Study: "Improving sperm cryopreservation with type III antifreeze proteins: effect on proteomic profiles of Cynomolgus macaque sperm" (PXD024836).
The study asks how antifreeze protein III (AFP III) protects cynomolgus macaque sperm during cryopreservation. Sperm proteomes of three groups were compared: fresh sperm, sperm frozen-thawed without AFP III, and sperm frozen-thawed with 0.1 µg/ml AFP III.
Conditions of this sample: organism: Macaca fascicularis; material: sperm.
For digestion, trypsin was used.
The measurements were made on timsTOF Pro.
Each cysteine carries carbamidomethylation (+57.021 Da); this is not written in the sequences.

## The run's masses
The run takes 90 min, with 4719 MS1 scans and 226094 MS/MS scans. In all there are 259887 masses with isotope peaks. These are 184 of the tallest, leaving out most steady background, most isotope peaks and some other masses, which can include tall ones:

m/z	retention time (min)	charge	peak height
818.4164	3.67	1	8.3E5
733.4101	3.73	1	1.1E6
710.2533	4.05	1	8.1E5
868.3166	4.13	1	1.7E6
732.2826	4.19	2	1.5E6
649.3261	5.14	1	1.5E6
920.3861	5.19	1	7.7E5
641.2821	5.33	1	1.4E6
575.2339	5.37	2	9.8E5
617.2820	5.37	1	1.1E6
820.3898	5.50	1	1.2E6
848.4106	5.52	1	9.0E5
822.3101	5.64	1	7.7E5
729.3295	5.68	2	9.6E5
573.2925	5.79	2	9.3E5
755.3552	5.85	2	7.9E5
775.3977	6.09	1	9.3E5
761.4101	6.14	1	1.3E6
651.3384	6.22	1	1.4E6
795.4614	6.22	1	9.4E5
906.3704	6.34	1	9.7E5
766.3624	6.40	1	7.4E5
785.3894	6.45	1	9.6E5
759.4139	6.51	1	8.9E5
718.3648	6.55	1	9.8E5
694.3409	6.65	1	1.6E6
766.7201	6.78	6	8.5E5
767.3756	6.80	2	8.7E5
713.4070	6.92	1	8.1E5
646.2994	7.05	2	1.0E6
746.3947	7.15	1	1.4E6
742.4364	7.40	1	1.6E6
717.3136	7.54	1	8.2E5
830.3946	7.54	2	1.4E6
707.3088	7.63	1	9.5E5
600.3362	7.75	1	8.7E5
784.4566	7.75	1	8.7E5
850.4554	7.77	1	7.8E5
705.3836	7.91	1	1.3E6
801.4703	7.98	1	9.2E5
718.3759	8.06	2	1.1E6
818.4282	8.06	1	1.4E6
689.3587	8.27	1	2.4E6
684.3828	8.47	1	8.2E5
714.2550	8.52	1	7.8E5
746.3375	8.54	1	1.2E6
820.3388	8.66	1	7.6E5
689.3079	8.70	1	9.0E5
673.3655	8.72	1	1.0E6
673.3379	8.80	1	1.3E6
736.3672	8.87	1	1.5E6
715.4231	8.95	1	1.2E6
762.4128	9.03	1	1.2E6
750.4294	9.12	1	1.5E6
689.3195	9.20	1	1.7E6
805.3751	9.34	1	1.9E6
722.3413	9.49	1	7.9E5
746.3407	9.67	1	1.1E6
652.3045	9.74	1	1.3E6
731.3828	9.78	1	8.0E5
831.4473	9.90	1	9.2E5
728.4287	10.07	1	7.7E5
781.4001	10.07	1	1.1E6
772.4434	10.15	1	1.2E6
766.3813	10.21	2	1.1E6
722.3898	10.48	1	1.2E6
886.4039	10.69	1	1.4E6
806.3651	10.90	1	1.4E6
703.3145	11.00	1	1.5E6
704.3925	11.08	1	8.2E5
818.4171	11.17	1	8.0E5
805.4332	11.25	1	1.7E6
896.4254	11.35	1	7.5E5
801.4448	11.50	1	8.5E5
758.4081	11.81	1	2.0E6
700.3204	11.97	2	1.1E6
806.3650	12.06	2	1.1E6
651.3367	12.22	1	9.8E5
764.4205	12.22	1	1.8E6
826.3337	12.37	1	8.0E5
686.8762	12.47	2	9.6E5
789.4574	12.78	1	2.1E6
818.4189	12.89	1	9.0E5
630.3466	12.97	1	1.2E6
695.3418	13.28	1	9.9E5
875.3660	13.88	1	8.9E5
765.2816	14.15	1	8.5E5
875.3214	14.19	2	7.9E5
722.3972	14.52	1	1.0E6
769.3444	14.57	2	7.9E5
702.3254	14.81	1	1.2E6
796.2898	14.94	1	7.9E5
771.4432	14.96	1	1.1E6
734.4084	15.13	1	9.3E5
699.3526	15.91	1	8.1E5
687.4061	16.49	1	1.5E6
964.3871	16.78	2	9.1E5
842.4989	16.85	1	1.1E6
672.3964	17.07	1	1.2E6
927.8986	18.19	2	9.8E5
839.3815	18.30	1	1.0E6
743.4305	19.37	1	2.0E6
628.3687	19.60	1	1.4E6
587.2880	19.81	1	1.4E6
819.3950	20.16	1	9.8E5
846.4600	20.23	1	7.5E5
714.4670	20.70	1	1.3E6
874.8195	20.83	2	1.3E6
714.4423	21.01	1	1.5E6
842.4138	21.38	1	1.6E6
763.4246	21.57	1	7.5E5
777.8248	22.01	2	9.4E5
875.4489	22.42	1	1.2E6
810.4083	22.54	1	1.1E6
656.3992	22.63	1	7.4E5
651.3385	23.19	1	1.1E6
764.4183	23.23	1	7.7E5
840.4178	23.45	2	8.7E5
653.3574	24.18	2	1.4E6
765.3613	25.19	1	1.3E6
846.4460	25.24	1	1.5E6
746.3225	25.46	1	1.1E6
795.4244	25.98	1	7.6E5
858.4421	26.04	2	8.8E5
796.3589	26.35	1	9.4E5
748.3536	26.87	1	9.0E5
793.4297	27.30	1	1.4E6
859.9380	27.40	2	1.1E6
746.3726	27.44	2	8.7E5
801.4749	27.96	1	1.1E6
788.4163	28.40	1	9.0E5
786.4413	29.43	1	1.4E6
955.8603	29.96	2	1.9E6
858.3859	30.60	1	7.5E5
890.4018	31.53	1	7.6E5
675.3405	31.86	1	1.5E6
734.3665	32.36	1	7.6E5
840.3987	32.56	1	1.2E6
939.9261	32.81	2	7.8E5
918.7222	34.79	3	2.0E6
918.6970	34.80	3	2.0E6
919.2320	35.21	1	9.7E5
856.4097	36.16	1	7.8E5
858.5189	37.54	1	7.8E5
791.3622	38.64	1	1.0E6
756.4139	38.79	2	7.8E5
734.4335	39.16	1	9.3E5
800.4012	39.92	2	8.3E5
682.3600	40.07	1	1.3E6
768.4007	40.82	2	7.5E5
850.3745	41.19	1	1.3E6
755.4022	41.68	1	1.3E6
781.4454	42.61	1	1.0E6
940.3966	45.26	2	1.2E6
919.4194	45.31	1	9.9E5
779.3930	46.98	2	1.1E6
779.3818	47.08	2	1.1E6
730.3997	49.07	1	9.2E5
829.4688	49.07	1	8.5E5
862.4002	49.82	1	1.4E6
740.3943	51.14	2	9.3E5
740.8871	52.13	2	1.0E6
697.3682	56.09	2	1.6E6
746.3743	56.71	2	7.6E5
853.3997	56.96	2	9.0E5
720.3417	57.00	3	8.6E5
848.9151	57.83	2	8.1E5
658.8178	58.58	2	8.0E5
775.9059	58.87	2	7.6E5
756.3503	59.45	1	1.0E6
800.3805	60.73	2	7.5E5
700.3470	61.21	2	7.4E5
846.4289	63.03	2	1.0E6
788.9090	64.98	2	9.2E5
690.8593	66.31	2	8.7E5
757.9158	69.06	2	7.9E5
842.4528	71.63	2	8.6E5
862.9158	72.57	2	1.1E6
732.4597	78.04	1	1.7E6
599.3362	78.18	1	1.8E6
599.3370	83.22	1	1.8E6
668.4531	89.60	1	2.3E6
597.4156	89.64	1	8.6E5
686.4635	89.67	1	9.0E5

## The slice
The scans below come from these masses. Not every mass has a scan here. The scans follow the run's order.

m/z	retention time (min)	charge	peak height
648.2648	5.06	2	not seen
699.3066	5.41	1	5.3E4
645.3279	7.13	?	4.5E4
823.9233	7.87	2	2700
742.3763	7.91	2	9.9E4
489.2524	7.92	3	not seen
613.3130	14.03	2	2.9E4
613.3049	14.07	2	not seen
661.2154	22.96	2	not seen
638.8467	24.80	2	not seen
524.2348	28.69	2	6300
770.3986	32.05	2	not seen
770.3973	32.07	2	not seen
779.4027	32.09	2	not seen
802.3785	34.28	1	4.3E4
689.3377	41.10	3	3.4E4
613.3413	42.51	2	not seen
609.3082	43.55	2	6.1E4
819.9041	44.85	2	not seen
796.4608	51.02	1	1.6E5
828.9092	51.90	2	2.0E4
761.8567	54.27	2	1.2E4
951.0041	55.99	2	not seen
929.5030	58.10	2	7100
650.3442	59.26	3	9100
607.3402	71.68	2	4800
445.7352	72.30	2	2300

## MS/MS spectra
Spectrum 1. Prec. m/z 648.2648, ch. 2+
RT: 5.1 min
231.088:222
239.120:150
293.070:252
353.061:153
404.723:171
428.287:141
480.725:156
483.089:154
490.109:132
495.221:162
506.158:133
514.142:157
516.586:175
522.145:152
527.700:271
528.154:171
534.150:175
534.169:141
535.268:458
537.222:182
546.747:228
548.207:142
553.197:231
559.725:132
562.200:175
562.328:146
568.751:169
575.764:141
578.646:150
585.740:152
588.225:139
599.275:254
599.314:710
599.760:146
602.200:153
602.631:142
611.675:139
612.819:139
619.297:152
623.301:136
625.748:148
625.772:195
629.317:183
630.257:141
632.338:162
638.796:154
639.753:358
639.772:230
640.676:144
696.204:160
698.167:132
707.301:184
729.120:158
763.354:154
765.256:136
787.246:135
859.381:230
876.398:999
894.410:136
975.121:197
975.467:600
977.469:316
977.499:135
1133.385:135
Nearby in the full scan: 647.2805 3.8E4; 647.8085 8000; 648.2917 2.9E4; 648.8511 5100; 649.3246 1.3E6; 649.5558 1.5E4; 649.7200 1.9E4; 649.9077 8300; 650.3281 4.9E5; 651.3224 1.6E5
Assignments: 876.398 (y_7) | 975.467 (y_8 +V) | 629.317 (y_5-H2O) | 859.381 (y_7-NH3) | 293.070 (a_2) | 639.753 (precursor-NH3++)
Best match: CCVNDEENKK [55%]

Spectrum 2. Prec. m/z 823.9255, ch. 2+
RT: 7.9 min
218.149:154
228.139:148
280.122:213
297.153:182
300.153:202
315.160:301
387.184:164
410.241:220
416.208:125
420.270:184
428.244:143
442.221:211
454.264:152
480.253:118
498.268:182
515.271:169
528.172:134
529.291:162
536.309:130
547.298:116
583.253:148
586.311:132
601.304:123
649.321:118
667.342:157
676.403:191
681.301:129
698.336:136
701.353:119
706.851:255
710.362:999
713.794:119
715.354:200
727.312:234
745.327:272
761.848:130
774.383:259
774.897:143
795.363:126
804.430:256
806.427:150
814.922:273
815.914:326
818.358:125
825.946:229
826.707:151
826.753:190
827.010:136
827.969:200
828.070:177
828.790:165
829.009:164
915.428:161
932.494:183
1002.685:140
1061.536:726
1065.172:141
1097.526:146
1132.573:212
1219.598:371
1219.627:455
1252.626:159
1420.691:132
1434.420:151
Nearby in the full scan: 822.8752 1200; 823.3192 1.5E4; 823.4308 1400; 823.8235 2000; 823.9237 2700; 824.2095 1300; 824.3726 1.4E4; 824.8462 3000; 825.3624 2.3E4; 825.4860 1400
Assignments: 218.149 (y_2 +AK) | 547.298 (y_5 +ETV) | 804.430 (y_7 +EK) | 932.494 (y_8 +Q) | 1061.536 (y_9 +E) | 1132.573 (y_10 +A) | 1219.598 (y_11 +S) | 710.362 (y_13++ +SI) | 774.383 (y_14++ +Q) | 315.160 (b_3 +VQS) | 428.244 (b_4 +I) | 515.271 (b_5 +S) | 586.311 (b_6 +A) | 715.354 (b_7 +E) | 529.291 (y_5-H2O) | 601.304 (y_11-H2O++) | 701.353 (y_13-H2O++) | 297.153 (b_3-H2O) | 410.241 (b_4-H2O) | 698.336 (b_7-NH3) | 706.851 (b_13-NH3++) | 814.922 (precursor-H2O++) | 387.184 (internal EKE) | 416.208 (internal QSIS)
Best match: VQSISAEQEKETVAK [99%]

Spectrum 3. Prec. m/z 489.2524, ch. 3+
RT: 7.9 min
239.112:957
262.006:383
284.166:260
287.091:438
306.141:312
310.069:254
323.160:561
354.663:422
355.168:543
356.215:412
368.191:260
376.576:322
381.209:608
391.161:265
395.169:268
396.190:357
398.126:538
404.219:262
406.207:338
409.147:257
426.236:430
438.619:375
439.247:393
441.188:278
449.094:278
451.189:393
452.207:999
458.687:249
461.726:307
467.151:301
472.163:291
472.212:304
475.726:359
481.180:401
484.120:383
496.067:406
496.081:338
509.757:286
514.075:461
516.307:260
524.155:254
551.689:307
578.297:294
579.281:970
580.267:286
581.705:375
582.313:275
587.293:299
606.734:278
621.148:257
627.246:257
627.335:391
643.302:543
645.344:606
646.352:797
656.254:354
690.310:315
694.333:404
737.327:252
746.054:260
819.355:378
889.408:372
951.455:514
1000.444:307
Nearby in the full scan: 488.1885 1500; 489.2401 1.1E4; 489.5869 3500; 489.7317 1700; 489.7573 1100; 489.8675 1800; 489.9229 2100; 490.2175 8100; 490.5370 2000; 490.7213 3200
Assignments: nothing assigned
Best match: unidentified

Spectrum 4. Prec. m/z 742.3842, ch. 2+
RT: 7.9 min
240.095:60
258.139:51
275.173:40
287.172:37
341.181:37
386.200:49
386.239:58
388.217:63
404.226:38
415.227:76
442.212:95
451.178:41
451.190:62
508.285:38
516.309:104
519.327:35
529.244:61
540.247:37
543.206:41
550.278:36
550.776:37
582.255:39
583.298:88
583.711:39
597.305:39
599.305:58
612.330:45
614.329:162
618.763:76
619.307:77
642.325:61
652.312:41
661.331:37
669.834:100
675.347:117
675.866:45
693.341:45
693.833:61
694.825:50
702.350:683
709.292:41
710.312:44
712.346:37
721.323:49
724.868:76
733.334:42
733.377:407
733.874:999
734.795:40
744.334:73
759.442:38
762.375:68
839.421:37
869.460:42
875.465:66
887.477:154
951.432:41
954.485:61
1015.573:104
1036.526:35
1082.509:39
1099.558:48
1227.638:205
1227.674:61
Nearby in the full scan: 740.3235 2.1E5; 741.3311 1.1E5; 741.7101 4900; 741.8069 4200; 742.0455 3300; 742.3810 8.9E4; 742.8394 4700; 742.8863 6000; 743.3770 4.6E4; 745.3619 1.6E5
Assignments: 275.173 (y_2 +QK) | 516.309 (y_4 +IQ) | 887.477 (y_7 +ELE) | 1015.573 (y_8 +K) | 508.285 (y_8++) | 1227.674 (y_10 +PD) | 614.329 (y_10++) | 597.305 (b_5) | 839.421 (b_7 +EL) | 258.139 (y_2-NH3) | 386.200 (y_3-NH3) | 869.460 (y_7-H2O) | 669.834 (y_11-NH3++) | 240.095 (b_2-NH3) | 451.190 (b_4-H2O) | 951.432 (b_8-NH3) | 733.377 (precursor-H2O++) | 733.874 (precursor-NH3++) | 341.181 (internal PDK) | 712.346 (internal PDKELE)
Best match: QQPDKELEIQQK [99%]

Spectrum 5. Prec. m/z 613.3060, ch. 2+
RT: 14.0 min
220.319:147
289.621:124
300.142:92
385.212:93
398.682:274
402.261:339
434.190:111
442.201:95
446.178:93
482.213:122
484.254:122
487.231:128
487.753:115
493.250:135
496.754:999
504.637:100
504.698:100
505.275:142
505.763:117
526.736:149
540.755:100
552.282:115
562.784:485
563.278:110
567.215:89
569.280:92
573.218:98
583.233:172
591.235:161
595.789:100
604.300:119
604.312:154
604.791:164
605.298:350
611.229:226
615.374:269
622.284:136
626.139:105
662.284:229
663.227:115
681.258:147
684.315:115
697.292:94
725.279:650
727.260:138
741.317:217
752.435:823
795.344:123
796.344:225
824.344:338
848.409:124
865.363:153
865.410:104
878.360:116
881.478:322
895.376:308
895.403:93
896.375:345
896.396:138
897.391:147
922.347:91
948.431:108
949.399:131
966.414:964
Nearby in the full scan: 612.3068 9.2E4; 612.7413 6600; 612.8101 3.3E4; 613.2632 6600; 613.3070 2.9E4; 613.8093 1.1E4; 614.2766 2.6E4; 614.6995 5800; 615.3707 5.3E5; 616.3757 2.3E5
Assignments: 402.261 (y_4) | 615.374 (y_6 +NV) | 752.435 (y_7 +H) | 881.478 (y_8 +E) | 505.275 (y_9++ +Q) | 562.784 (y_10++ +D) | 611.229 (b_5) | 725.279 (b_6 +N) | 824.344 (b_7 +V) | 895.376 (b_8 +A) | 966.414 (b_9 +A) | 496.754 (y_9-NH3++) | 878.360 (b_8-NH3) | 949.399 (b_9-NH3) | 604.312 (precursor-H2O++) | 604.791 (precursor-NH3++) | 896.375 (b_8 isotope)
Best match: TDQEHNVAALK [99%]

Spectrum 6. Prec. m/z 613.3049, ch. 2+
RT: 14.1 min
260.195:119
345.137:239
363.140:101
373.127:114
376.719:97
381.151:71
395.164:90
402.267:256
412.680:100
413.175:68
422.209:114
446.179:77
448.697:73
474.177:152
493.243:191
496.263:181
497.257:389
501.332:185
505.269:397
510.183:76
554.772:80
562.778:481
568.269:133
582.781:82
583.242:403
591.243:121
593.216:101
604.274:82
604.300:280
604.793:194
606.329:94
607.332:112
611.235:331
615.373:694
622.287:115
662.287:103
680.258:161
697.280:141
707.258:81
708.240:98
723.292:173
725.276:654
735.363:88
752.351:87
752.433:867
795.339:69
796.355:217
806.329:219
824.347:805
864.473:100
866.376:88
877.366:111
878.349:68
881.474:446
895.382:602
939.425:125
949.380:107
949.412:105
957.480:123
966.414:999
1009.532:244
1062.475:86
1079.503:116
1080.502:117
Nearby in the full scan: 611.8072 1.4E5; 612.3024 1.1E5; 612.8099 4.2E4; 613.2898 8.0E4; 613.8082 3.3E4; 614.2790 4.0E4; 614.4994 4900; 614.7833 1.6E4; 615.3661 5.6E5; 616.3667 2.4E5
Same precursor as scan 5 and at about the same time. The peaks in common include that scan's b_8, b_9, y_4, y_6, y_7, y_8, y_9++ and y_10++.
Assignments: 260.195 (y_2 +LK) | 402.267 (y_4 +AA) | 501.332 (y_5 +V) | 615.373 (y_6 +N) | 752.433 (y_7 +H) | 376.719 (y_7++) | 881.474 (y_8 +E) | 1009.532 (y_9 +Q) | 505.269 (y_9++) | 562.778 (y_10++ +D) | 345.137 (b_3 +TDQ) | 474.177 (b_4 +E) | 611.235 (b_5 +H) | 725.276 (b_6 +N) | 363.140 (b_6++) | 824.347 (b_7 +V) | 412.680 (b_7++) | 895.382 (b_8 +A) | 966.414 (b_9 +A) | 1079.503 (b_10 +L) | 496.263 (y_9-H2O++) | 593.216 (b_5-H2O) | 707.258 (b_6-H2O) | 806.329 (b_7-H2O) | 877.366 (b_8-H2O) | 878.349 (b_8-NH3) | 949.380 (b_9-NH3) | 1062.475 (b_10-NH3) | 583.242 (a_5) | 697.280 (a_6) | 796.355 (a_7) | 604.300 (precursor-H2O++) | 604.793 (precursor-NH3++) | 395.164 (internal QEH) | 422.209 (internal HNVA) | 1080.502 (b_10 isotope)
Best match: TDQEHNVAALK [99%]

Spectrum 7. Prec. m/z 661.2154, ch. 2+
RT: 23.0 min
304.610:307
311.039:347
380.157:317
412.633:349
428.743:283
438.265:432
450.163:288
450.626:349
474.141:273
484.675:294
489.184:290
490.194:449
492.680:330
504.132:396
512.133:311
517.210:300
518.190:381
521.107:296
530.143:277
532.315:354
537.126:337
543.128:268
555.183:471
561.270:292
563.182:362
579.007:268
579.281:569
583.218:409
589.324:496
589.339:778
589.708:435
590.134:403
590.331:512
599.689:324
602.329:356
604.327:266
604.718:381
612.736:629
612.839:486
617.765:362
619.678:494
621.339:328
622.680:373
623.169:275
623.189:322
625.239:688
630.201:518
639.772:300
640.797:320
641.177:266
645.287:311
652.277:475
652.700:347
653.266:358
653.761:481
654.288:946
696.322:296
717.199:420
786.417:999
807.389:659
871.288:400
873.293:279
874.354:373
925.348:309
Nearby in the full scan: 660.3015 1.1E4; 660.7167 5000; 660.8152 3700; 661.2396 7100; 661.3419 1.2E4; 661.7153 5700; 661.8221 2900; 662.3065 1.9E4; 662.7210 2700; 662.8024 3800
Assignments: nothing assigned
Best match: unidentified

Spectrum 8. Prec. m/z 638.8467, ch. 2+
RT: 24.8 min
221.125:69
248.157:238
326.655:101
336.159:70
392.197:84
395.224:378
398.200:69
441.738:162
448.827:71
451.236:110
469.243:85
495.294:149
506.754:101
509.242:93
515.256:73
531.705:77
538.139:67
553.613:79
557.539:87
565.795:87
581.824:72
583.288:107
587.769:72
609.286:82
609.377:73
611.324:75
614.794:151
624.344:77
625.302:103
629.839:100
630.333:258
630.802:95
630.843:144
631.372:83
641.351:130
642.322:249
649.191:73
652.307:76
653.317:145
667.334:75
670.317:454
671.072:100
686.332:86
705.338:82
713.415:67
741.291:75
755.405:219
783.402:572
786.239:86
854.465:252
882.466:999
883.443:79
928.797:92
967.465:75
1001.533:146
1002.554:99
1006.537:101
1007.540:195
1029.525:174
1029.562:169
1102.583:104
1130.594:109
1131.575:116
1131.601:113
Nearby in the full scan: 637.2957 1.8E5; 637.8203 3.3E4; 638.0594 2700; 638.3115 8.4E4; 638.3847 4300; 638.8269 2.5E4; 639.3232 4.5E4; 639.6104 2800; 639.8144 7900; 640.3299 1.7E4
Assignments: 248.157 (y_2 +TK) | 395.224 (y_3 +F) | 1006.537 (y_9) | 581.824 (y_10++ +R) | 469.243 (b_4) | 583.288 (b_5 +N) | 670.317 (b_6 +S) | 783.402 (b_7 +I) | 882.466 (b_8 +V) | 441.738 (b_8++) | 1029.525 (b_9 +F) | 1130.594 (b_10 +T) | 565.795 (b_10++) | 451.236 (b_4-H2O) | 652.307 (b_6-H2O) | 326.655 (b_6-H2O++) | 506.754 (b_9-NH3++) | 642.322 (a_6) | 755.405 (a_7) | 1001.533 (a_9) | 1102.583 (a_10) | 629.839 (precursor-H2O++) | 630.333 (precursor-NH3++) | 1131.601 (b_10 isotope)
Best match: NRPTNSIVFTK [99%]

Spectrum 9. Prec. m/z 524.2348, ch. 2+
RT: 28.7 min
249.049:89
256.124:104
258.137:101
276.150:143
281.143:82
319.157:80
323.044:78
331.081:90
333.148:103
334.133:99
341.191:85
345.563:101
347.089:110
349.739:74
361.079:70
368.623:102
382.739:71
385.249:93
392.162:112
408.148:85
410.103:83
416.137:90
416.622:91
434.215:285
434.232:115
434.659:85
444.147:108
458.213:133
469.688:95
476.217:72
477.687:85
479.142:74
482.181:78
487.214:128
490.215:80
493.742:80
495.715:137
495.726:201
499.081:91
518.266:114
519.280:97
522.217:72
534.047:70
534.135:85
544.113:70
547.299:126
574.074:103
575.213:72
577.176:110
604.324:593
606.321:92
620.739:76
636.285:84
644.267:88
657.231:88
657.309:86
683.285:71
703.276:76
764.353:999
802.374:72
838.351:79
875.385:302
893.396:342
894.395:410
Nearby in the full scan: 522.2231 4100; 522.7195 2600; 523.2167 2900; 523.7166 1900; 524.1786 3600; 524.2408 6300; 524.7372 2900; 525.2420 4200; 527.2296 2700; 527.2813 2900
Assignments: 276.150 (y_2 +EK) | 434.232 (y_4 +SA) | 547.299 (y_5 +L) | 604.324 (y_6 +G) | 764.353 (y_7 +C) | 893.396 (y_8 +E) | 495.726 (y_9++ +P) | 444.147 (b_4) | 258.137 (y_2-H2O) | 875.385 (y_8-H2O) | 487.214 (y_9-NH3++) | 683.285 (b_7-H2O) | 256.124 (a_3) | 644.267 (internal PECGLS)
Best match: GPECGLSAEK [99%]

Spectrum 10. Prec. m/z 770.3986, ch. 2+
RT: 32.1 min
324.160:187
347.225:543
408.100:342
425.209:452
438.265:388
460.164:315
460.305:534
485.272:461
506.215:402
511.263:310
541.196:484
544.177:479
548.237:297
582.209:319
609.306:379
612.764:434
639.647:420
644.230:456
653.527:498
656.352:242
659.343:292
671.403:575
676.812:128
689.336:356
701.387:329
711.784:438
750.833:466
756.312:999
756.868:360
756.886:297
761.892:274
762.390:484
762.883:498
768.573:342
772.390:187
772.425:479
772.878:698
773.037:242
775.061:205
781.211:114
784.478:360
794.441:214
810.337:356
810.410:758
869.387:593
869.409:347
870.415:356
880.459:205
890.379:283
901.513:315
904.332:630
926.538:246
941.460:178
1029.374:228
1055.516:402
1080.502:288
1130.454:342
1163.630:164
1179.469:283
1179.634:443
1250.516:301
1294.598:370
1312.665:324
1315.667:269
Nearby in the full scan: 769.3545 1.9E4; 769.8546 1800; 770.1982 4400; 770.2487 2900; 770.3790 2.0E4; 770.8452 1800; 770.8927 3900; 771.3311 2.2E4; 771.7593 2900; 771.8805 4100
Assignments: 347.225 (y_3 +TVK) | 460.305 (y_4 +I) | 671.403 (y_6 +PN) | 784.478 (y_7 +I) | 1312.665 (y_12) | 756.312 (b_7) | 869.409 (b_8 +I) | 1080.502 (b_10 +PN) | 1294.598 (b_12 +IT) | 324.160 (b_3-H2O) | 761.892 (precursor-NH3++) | 762.390 (precursor-NH3++ isotope) | 870.415 (b_8 isotope)
Best match: QVNEST(-18.01)DIPNITVK [10%]; QVNES(-18.01)TDIPNITVK [5%]; QVNESTD(-18.01)IPNITVK [5%]; QVNE(-18.01)STDIPNITVK [5%]

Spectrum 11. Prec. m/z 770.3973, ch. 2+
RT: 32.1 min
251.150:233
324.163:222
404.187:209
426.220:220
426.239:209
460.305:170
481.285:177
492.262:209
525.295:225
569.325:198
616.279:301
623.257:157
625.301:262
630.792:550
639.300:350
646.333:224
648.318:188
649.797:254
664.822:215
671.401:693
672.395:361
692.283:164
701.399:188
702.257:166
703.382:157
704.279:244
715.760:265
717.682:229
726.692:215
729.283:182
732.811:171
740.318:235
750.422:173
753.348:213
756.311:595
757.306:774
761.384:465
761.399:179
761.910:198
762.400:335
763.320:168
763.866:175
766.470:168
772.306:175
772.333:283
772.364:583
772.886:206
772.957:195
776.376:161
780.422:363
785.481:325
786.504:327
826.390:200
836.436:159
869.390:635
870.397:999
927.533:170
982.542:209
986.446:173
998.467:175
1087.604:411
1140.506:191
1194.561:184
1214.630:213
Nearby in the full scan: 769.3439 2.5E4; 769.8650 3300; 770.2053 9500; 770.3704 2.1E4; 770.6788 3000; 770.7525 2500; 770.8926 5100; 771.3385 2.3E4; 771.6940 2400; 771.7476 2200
Assignments: 460.305 (y_4) | 671.401 (y_6 +PN) | 1087.604 (y_10) | 756.311 (b_7) | 869.390 (b_8 +I) | 766.470 (y_7-H2O) | 982.542 (y_9-H2O) | 492.262 (y_9-NH3++) | 648.318 (y_12-NH3++) | 324.163 (b_3-H2O) | 761.399 (precursor-H2O++)
Best match: QVNE(-18.01)STDIPNITVK [15%]; QVNEST(-18.01)DIPNITVK [10%]; QVNESTD(-18.01)IPNITVK [5%]

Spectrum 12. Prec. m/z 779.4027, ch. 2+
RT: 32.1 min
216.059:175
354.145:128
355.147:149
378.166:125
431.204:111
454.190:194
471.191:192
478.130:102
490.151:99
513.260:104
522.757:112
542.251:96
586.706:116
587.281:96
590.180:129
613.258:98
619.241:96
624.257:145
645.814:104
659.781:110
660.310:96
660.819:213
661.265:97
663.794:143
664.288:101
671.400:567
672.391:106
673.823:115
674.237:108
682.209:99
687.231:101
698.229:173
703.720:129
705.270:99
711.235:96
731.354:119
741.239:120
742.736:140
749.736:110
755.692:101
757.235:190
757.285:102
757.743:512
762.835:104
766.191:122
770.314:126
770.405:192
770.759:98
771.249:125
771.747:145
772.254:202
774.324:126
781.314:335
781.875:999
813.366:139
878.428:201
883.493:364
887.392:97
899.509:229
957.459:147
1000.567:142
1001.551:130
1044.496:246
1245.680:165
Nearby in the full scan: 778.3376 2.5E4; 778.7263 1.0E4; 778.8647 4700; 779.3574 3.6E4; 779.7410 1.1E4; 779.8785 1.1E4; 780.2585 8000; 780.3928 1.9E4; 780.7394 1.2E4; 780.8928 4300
Assignments: 671.400 (y_6) | 899.509 (y_8 +DI) | 1000.567 (y_9 +T) | 774.324 (b_7) | 454.190 (b_4-NH3) | 757.285 (b_7-NH3) | 770.405 (precursor-H2O++)
Best match: QVNESTDIPNITVK [90%]

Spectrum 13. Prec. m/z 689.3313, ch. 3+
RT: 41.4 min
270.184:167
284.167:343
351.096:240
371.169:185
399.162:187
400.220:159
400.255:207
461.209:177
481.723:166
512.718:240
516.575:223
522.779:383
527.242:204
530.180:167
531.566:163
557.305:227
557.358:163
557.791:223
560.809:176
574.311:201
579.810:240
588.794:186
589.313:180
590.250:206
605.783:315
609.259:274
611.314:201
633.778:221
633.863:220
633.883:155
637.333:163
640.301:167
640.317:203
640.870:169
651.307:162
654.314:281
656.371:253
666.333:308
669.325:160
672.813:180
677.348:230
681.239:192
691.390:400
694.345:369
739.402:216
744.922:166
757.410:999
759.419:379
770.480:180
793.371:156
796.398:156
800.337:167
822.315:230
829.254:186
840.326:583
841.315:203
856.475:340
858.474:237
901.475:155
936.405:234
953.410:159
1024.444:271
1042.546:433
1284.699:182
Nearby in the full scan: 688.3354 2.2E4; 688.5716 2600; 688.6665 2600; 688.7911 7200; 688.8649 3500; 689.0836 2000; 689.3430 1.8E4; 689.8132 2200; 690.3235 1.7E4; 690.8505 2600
Assignments: 284.167 (y_2 +HK) | 557.305 (y_5 +TTA) | 656.371 (y_6 +V) | 757.410 (y_7 +T) | 856.475 (y_8 +V) | 1042.546 (y_10 +GE) | 840.326 (b_8) | 953.410 (b_9 +I) | 1024.444 (b_10 +A) | 739.402 (y_7-H2O) | 822.315 (b_8-H2O) | 609.259 (internal PFGSYG)
Best match: CAPFGSYGIAGEVTVTTAHK [90%]

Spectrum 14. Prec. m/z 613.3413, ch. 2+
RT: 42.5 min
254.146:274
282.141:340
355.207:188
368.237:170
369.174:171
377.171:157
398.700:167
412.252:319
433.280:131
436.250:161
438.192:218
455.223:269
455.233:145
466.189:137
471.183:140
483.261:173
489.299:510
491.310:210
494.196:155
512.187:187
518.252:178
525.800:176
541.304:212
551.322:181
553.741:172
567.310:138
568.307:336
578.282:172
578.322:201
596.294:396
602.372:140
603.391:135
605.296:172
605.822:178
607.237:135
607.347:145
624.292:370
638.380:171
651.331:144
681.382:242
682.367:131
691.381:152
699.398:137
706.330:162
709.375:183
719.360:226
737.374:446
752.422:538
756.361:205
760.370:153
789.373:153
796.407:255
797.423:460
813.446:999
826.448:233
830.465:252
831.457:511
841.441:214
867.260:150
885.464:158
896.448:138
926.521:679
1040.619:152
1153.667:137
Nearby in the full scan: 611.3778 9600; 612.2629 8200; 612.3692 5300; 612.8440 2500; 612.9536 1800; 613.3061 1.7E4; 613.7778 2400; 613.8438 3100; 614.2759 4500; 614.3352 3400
Assignments: 489.299 (y_5) | 699.398 (y_7 +N(-17.03)L) | 813.446 (y_8 +N) | 926.521 (y_9 +I) | 624.292 (b_6) | 737.374 (b_7 +L) | 681.382 (y_7-H2O) | 682.367 (y_7-NH3) | 796.407 (y_8-NH3) | 282.141 (b_3-H2O) | 719.360 (b_7-H2O) | 596.294 (a_6) | 369.174 (internal N(-17.03)LGT)
Best match: ADLINN(-17.03)LGTIAK [40%]

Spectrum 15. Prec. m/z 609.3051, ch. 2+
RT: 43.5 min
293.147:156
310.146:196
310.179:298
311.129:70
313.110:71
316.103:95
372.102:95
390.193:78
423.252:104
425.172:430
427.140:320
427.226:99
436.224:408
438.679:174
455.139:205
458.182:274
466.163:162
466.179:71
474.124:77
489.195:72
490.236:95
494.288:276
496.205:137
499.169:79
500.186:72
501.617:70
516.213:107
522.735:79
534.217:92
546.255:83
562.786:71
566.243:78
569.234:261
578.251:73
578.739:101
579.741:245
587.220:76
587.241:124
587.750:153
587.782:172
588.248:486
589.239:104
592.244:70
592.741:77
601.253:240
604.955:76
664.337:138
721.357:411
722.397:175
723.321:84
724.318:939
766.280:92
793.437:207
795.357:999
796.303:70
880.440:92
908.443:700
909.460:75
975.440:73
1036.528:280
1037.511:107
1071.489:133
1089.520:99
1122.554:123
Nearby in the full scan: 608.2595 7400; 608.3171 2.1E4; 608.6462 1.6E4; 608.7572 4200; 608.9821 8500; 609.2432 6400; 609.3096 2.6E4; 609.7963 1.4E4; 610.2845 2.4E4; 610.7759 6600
Assignments: nothing assigned
Best match: not identified

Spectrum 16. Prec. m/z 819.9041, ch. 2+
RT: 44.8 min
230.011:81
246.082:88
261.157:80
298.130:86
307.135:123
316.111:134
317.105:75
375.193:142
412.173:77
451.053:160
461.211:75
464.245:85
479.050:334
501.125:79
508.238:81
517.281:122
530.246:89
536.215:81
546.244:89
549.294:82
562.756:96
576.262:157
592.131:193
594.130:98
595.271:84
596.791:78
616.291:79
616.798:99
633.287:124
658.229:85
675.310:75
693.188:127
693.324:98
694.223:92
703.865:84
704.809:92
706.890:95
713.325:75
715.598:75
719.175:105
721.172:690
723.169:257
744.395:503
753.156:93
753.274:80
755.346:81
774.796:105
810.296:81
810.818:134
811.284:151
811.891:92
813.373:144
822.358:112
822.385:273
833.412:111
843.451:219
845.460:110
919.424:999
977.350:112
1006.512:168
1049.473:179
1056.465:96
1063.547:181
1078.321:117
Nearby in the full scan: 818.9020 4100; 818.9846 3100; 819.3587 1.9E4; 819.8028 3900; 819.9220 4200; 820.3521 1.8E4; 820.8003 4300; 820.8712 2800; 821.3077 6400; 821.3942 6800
Assignments: 517.281 (y_4) | 744.395 (y_6 +NL) | 843.451 (y_7 +V) | 1006.512 (y_8 +Y) | 1063.547 (y_9 +G) | 596.791 (y_10++ +E) | 261.157 (b_2 +IF) | 576.262 (b_5 +EGE) | 633.287 (b_6 +G) | 616.291 (y_11-H2O++) | 616.798 (y_11-NH3++)
Best match: IFEGEGYVNLN(+0.98)QVR [40%]; IFEGEGYVN(+0.98)LNQVR [35%]; IFEGEGYVNLNQ(+0.98)VR [20%]

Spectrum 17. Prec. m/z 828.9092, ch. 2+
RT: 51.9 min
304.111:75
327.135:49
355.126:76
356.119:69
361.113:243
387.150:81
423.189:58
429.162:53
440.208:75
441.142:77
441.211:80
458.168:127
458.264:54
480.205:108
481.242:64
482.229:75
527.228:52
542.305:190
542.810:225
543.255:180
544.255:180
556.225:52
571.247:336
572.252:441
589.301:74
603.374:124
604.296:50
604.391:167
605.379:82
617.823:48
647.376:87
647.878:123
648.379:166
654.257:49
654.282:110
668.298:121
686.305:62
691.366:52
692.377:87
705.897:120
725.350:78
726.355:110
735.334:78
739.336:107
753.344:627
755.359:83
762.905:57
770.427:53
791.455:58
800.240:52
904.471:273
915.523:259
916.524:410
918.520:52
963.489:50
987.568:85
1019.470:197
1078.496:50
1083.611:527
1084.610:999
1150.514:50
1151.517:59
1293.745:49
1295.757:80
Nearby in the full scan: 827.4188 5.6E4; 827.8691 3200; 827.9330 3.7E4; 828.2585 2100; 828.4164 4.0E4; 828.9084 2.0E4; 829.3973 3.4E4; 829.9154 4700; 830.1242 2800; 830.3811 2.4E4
Assignments: 423.189 (y_3 +QEF) | 480.205 (y_4 +G) | 904.471 (y_8) | 654.282 (b_6) | 753.344 (b_7 +V) | 963.489 (b_9 +PL) | 617.823 (b_12++ +TLG) | 735.334 (b_7-H2O) | 725.350 (a_7)
Best match: THTQDAVPLTLGQEF [75%]

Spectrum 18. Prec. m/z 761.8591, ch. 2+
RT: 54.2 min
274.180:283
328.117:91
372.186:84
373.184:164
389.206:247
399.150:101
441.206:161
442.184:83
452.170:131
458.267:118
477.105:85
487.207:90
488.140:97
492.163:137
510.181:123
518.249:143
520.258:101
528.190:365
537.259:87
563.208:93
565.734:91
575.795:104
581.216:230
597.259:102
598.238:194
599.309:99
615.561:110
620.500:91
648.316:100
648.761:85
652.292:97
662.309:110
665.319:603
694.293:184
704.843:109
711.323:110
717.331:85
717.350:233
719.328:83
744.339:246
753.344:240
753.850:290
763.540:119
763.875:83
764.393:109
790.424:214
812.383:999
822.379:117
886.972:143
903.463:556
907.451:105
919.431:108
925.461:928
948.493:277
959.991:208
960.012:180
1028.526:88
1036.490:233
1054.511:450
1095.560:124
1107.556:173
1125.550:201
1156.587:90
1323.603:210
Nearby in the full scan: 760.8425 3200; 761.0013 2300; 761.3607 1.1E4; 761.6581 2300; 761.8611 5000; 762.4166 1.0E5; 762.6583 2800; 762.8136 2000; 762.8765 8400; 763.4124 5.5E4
Assignments: 274.180 (y_2 +VR) | 389.206 (y_3 +D) | 518.249 (y_4 +E) | 665.319 (y_5 +F) | 812.383 (y_6 +F) | 925.461 (y_7 +L) | 1054.511 (y_8 +E) | 1125.550 (y_9 +A) | 1323.603 (y_11 +D(-18.01)T) | 662.309 (y_11++) | 598.238 (b_6) | 711.323 (b_7 +L) | 372.186 (y_3-NH3) | 907.451 (y_7-H2O) | 1036.490 (y_8-H2O) | 717.331 (y_12-H2O++) | 452.170 (b_5-NH3) | 581.216 (b_6-NH3) | 694.293 (b_7-NH3) | 753.344 (precursor-NH3++) | 753.850 (precursor-NH3++ isotope)
Best match: AQD(-18.01)TAELFFEDVR [50%]; AQDT(-18.01)AELFFEDVR [40%]

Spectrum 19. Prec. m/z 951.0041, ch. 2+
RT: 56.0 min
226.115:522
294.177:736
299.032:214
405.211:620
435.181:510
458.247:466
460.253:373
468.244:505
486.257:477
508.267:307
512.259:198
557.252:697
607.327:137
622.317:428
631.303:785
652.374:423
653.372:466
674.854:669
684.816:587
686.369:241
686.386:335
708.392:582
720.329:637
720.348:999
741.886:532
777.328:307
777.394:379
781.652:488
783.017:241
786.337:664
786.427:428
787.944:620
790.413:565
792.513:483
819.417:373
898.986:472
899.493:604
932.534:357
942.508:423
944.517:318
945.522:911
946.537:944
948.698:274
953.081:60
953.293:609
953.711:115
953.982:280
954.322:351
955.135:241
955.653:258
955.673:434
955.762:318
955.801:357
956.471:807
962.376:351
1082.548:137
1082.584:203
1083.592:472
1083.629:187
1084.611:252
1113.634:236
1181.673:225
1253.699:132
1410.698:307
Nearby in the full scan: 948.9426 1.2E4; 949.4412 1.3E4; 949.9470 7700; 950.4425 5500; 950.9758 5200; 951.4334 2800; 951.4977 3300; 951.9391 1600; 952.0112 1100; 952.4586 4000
Assignments: 294.177 (y_2 +FK) | 607.327 (y_5 +DVV) | 945.522 (y_8 +PQL) | 1082.584 (y_9 +H) | 1181.673 (y_10 +V) | 708.392 (y_12++ +YA) | 786.427 (y_14++ +GV) | 486.257 (b_5) | 720.348 (b_7 +YA) | 819.417 (b_8 +V) | 956.471 (b_9 +H) | 468.244 (b_5-H2O) | 631.303 (b_6-H2O) | 942.508 (precursor-NH3++) | 435.181 (internal DGVY)
Best match: TLDGVYAVHPQLDVVFK [90%]

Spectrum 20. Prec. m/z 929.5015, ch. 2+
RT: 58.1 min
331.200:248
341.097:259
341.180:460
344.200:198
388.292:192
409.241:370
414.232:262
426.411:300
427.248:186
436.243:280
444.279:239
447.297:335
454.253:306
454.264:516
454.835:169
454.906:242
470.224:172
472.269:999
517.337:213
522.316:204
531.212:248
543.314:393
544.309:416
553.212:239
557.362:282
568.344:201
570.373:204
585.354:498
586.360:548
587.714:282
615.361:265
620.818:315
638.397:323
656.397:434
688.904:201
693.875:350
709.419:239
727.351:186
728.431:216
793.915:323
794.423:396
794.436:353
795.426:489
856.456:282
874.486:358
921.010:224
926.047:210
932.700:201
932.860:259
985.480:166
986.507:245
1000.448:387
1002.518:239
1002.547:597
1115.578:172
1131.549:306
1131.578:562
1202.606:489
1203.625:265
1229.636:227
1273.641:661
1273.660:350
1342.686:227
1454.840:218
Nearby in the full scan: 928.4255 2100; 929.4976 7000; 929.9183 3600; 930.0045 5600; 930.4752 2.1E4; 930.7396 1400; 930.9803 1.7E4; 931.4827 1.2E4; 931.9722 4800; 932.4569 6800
Assignments: 388.292 (y_3 +LKK) | 517.337 (y_4 +Q(+0.98)) | 1002.547 (y_8) | 1131.578 (y_9 +E) | 1202.606 (y_10 +A) | 1273.660 (y_11 +A) | 693.875 (y_12++ +L) | 472.269 (b_5) | 585.354 (b_6 +L) | 656.397 (b_7 +A) | 856.456 (b_16++) | 341.180 (b_4-H2O) | 454.264 (b_5-H2O) | 638.397 (b_7-H2O) | 709.419 (b_8-H2O) | 444.279 (a_5) | 557.362 (a_6) | 921.010 (precursor-NH3++)
Best match: SAISLLAAEEEINQ(+0.98)LKK [65%]; SAISLLAAEEEIN(+0.98)QLKK [30%]

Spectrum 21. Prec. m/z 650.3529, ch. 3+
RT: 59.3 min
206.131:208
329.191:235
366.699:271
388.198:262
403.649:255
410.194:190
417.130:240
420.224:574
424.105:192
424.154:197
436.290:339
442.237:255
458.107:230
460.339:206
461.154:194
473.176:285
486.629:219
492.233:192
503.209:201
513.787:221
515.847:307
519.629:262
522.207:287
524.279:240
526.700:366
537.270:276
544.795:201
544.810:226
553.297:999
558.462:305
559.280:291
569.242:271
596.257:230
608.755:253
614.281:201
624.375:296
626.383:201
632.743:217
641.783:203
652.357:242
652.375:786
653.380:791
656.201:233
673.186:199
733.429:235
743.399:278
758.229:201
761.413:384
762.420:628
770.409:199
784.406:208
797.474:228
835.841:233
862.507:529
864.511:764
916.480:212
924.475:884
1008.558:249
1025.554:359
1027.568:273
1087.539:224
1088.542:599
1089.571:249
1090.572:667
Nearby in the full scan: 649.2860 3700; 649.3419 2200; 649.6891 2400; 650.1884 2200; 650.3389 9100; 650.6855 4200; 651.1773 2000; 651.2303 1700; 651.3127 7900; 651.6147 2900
Assignments: 420.224 (y_4) | 761.413 (y_7 +EVL) | 924.475 (y_8 +Y) | 1087.539 (y_9 +Y) | 784.406 (y_14++) | 652.375 (b_7) | 862.507 (b_9 +PL) | 743.399 (y_7-H2O) | 366.699 (b_8-NH3++) | 624.375 (a_7) | 524.279 (internal PVGGNV) | 537.270 (internal PLYY)
Best match: KPVGGNVPLYYEVLMAAK [90%]

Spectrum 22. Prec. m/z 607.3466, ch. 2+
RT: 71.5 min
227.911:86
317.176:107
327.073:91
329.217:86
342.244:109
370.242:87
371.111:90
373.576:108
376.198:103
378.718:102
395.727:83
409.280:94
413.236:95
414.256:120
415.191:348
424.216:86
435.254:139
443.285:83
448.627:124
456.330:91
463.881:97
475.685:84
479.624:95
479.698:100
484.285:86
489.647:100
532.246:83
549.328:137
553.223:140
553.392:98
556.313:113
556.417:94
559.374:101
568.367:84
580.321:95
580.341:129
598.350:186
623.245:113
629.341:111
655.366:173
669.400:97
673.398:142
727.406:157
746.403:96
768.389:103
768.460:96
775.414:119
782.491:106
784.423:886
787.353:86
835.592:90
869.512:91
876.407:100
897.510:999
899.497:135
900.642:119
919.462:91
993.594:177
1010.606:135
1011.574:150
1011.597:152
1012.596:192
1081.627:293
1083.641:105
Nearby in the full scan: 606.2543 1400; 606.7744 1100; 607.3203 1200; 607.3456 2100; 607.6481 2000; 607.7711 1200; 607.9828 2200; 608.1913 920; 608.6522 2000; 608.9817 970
Assignments: 317.176 (y_3 +LAN) | 370.242 (b_3 +KQL) | 598.350 (b_5 +LD) | 784.423 (b_6 +W) | 897.510 (b_7 +L) | 1081.627 (b_9 +LA) | 413.236 (y_4-NH3) | 580.341 (b_5-H2O) | 342.244 (a_3) | 869.512 (a_7) | 415.191 (internal LDW) | 484.285 (internal WLLA)
Best match: KQLLDWLLAN [99%]

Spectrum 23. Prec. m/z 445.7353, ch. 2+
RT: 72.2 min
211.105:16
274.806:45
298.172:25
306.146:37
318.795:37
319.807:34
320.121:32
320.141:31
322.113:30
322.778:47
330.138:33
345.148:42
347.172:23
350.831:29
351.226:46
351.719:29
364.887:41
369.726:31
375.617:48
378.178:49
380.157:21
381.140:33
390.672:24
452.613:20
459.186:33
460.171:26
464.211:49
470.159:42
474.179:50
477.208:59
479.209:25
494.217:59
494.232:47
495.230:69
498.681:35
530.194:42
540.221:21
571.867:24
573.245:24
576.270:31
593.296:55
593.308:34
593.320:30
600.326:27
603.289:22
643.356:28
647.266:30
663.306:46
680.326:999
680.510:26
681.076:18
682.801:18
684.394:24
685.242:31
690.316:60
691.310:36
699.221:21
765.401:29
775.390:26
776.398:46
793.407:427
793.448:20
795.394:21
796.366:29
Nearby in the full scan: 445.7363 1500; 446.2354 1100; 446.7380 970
Assignments: 347.172 (y_3 +GDR) | 494.232 (y_4 +F) | 593.308 (y_5 +V) | 680.326 (y_6 +S) | 793.407 (y_7 +L) | 298.172 (b_3 +PLS) | 330.138 (y_3-NH3) | 477.208 (y_4-NH3) | 576.270 (y_5-NH3) | 663.306 (y_6-NH3) | 775.390 (y_7-H2O) | 776.398 (y_7-NH3) | 320.121 (internal FGD)
Best match: PLSVFGDR [98%]

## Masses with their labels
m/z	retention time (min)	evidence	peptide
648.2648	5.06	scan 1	CCVNDEENKK (uncertain)
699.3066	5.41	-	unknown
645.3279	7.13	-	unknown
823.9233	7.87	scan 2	VQSISAEQEKETVAK
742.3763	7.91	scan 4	QQPDKELEIQQK
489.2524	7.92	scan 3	unknown
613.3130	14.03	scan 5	TDQEHNVAALK
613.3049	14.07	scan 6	TDQEHNVAALK
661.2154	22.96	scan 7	unknown
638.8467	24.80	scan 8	NRPTNSIVFTK
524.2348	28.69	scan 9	GPECGLSAEK
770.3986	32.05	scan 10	QVNEST(-18.01)DIPNITVK (only a guess)
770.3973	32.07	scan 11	QVNE(-18.01)STDIPNITVK (only a guess)
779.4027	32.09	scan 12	QVNESTDIPNITVK
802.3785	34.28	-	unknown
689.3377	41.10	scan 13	CAPFGSYGIAGEVTVTTAHK
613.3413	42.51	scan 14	ADLINN(-17.03)LGTIAK (only a guess)
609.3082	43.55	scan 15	unknown
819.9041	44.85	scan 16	IFEGEGYVNLN(+0.98)QVR (site uncertain)
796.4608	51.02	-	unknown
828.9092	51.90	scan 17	THTQDAVPLTLGQEF (uncertain)
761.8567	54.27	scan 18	AQD(-18.01)TAELFFEDVR (site uncertain)
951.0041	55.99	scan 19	TLDGVYAVHPQLDVVFK
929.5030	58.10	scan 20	SAISLLAAEEEINQ(+0.98)LKK (site uncertain)
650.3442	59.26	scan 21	KPVGGNVPLYYEVLMAAK
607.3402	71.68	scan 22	KQLLDWLLAN
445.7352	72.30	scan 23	PLSVFGDR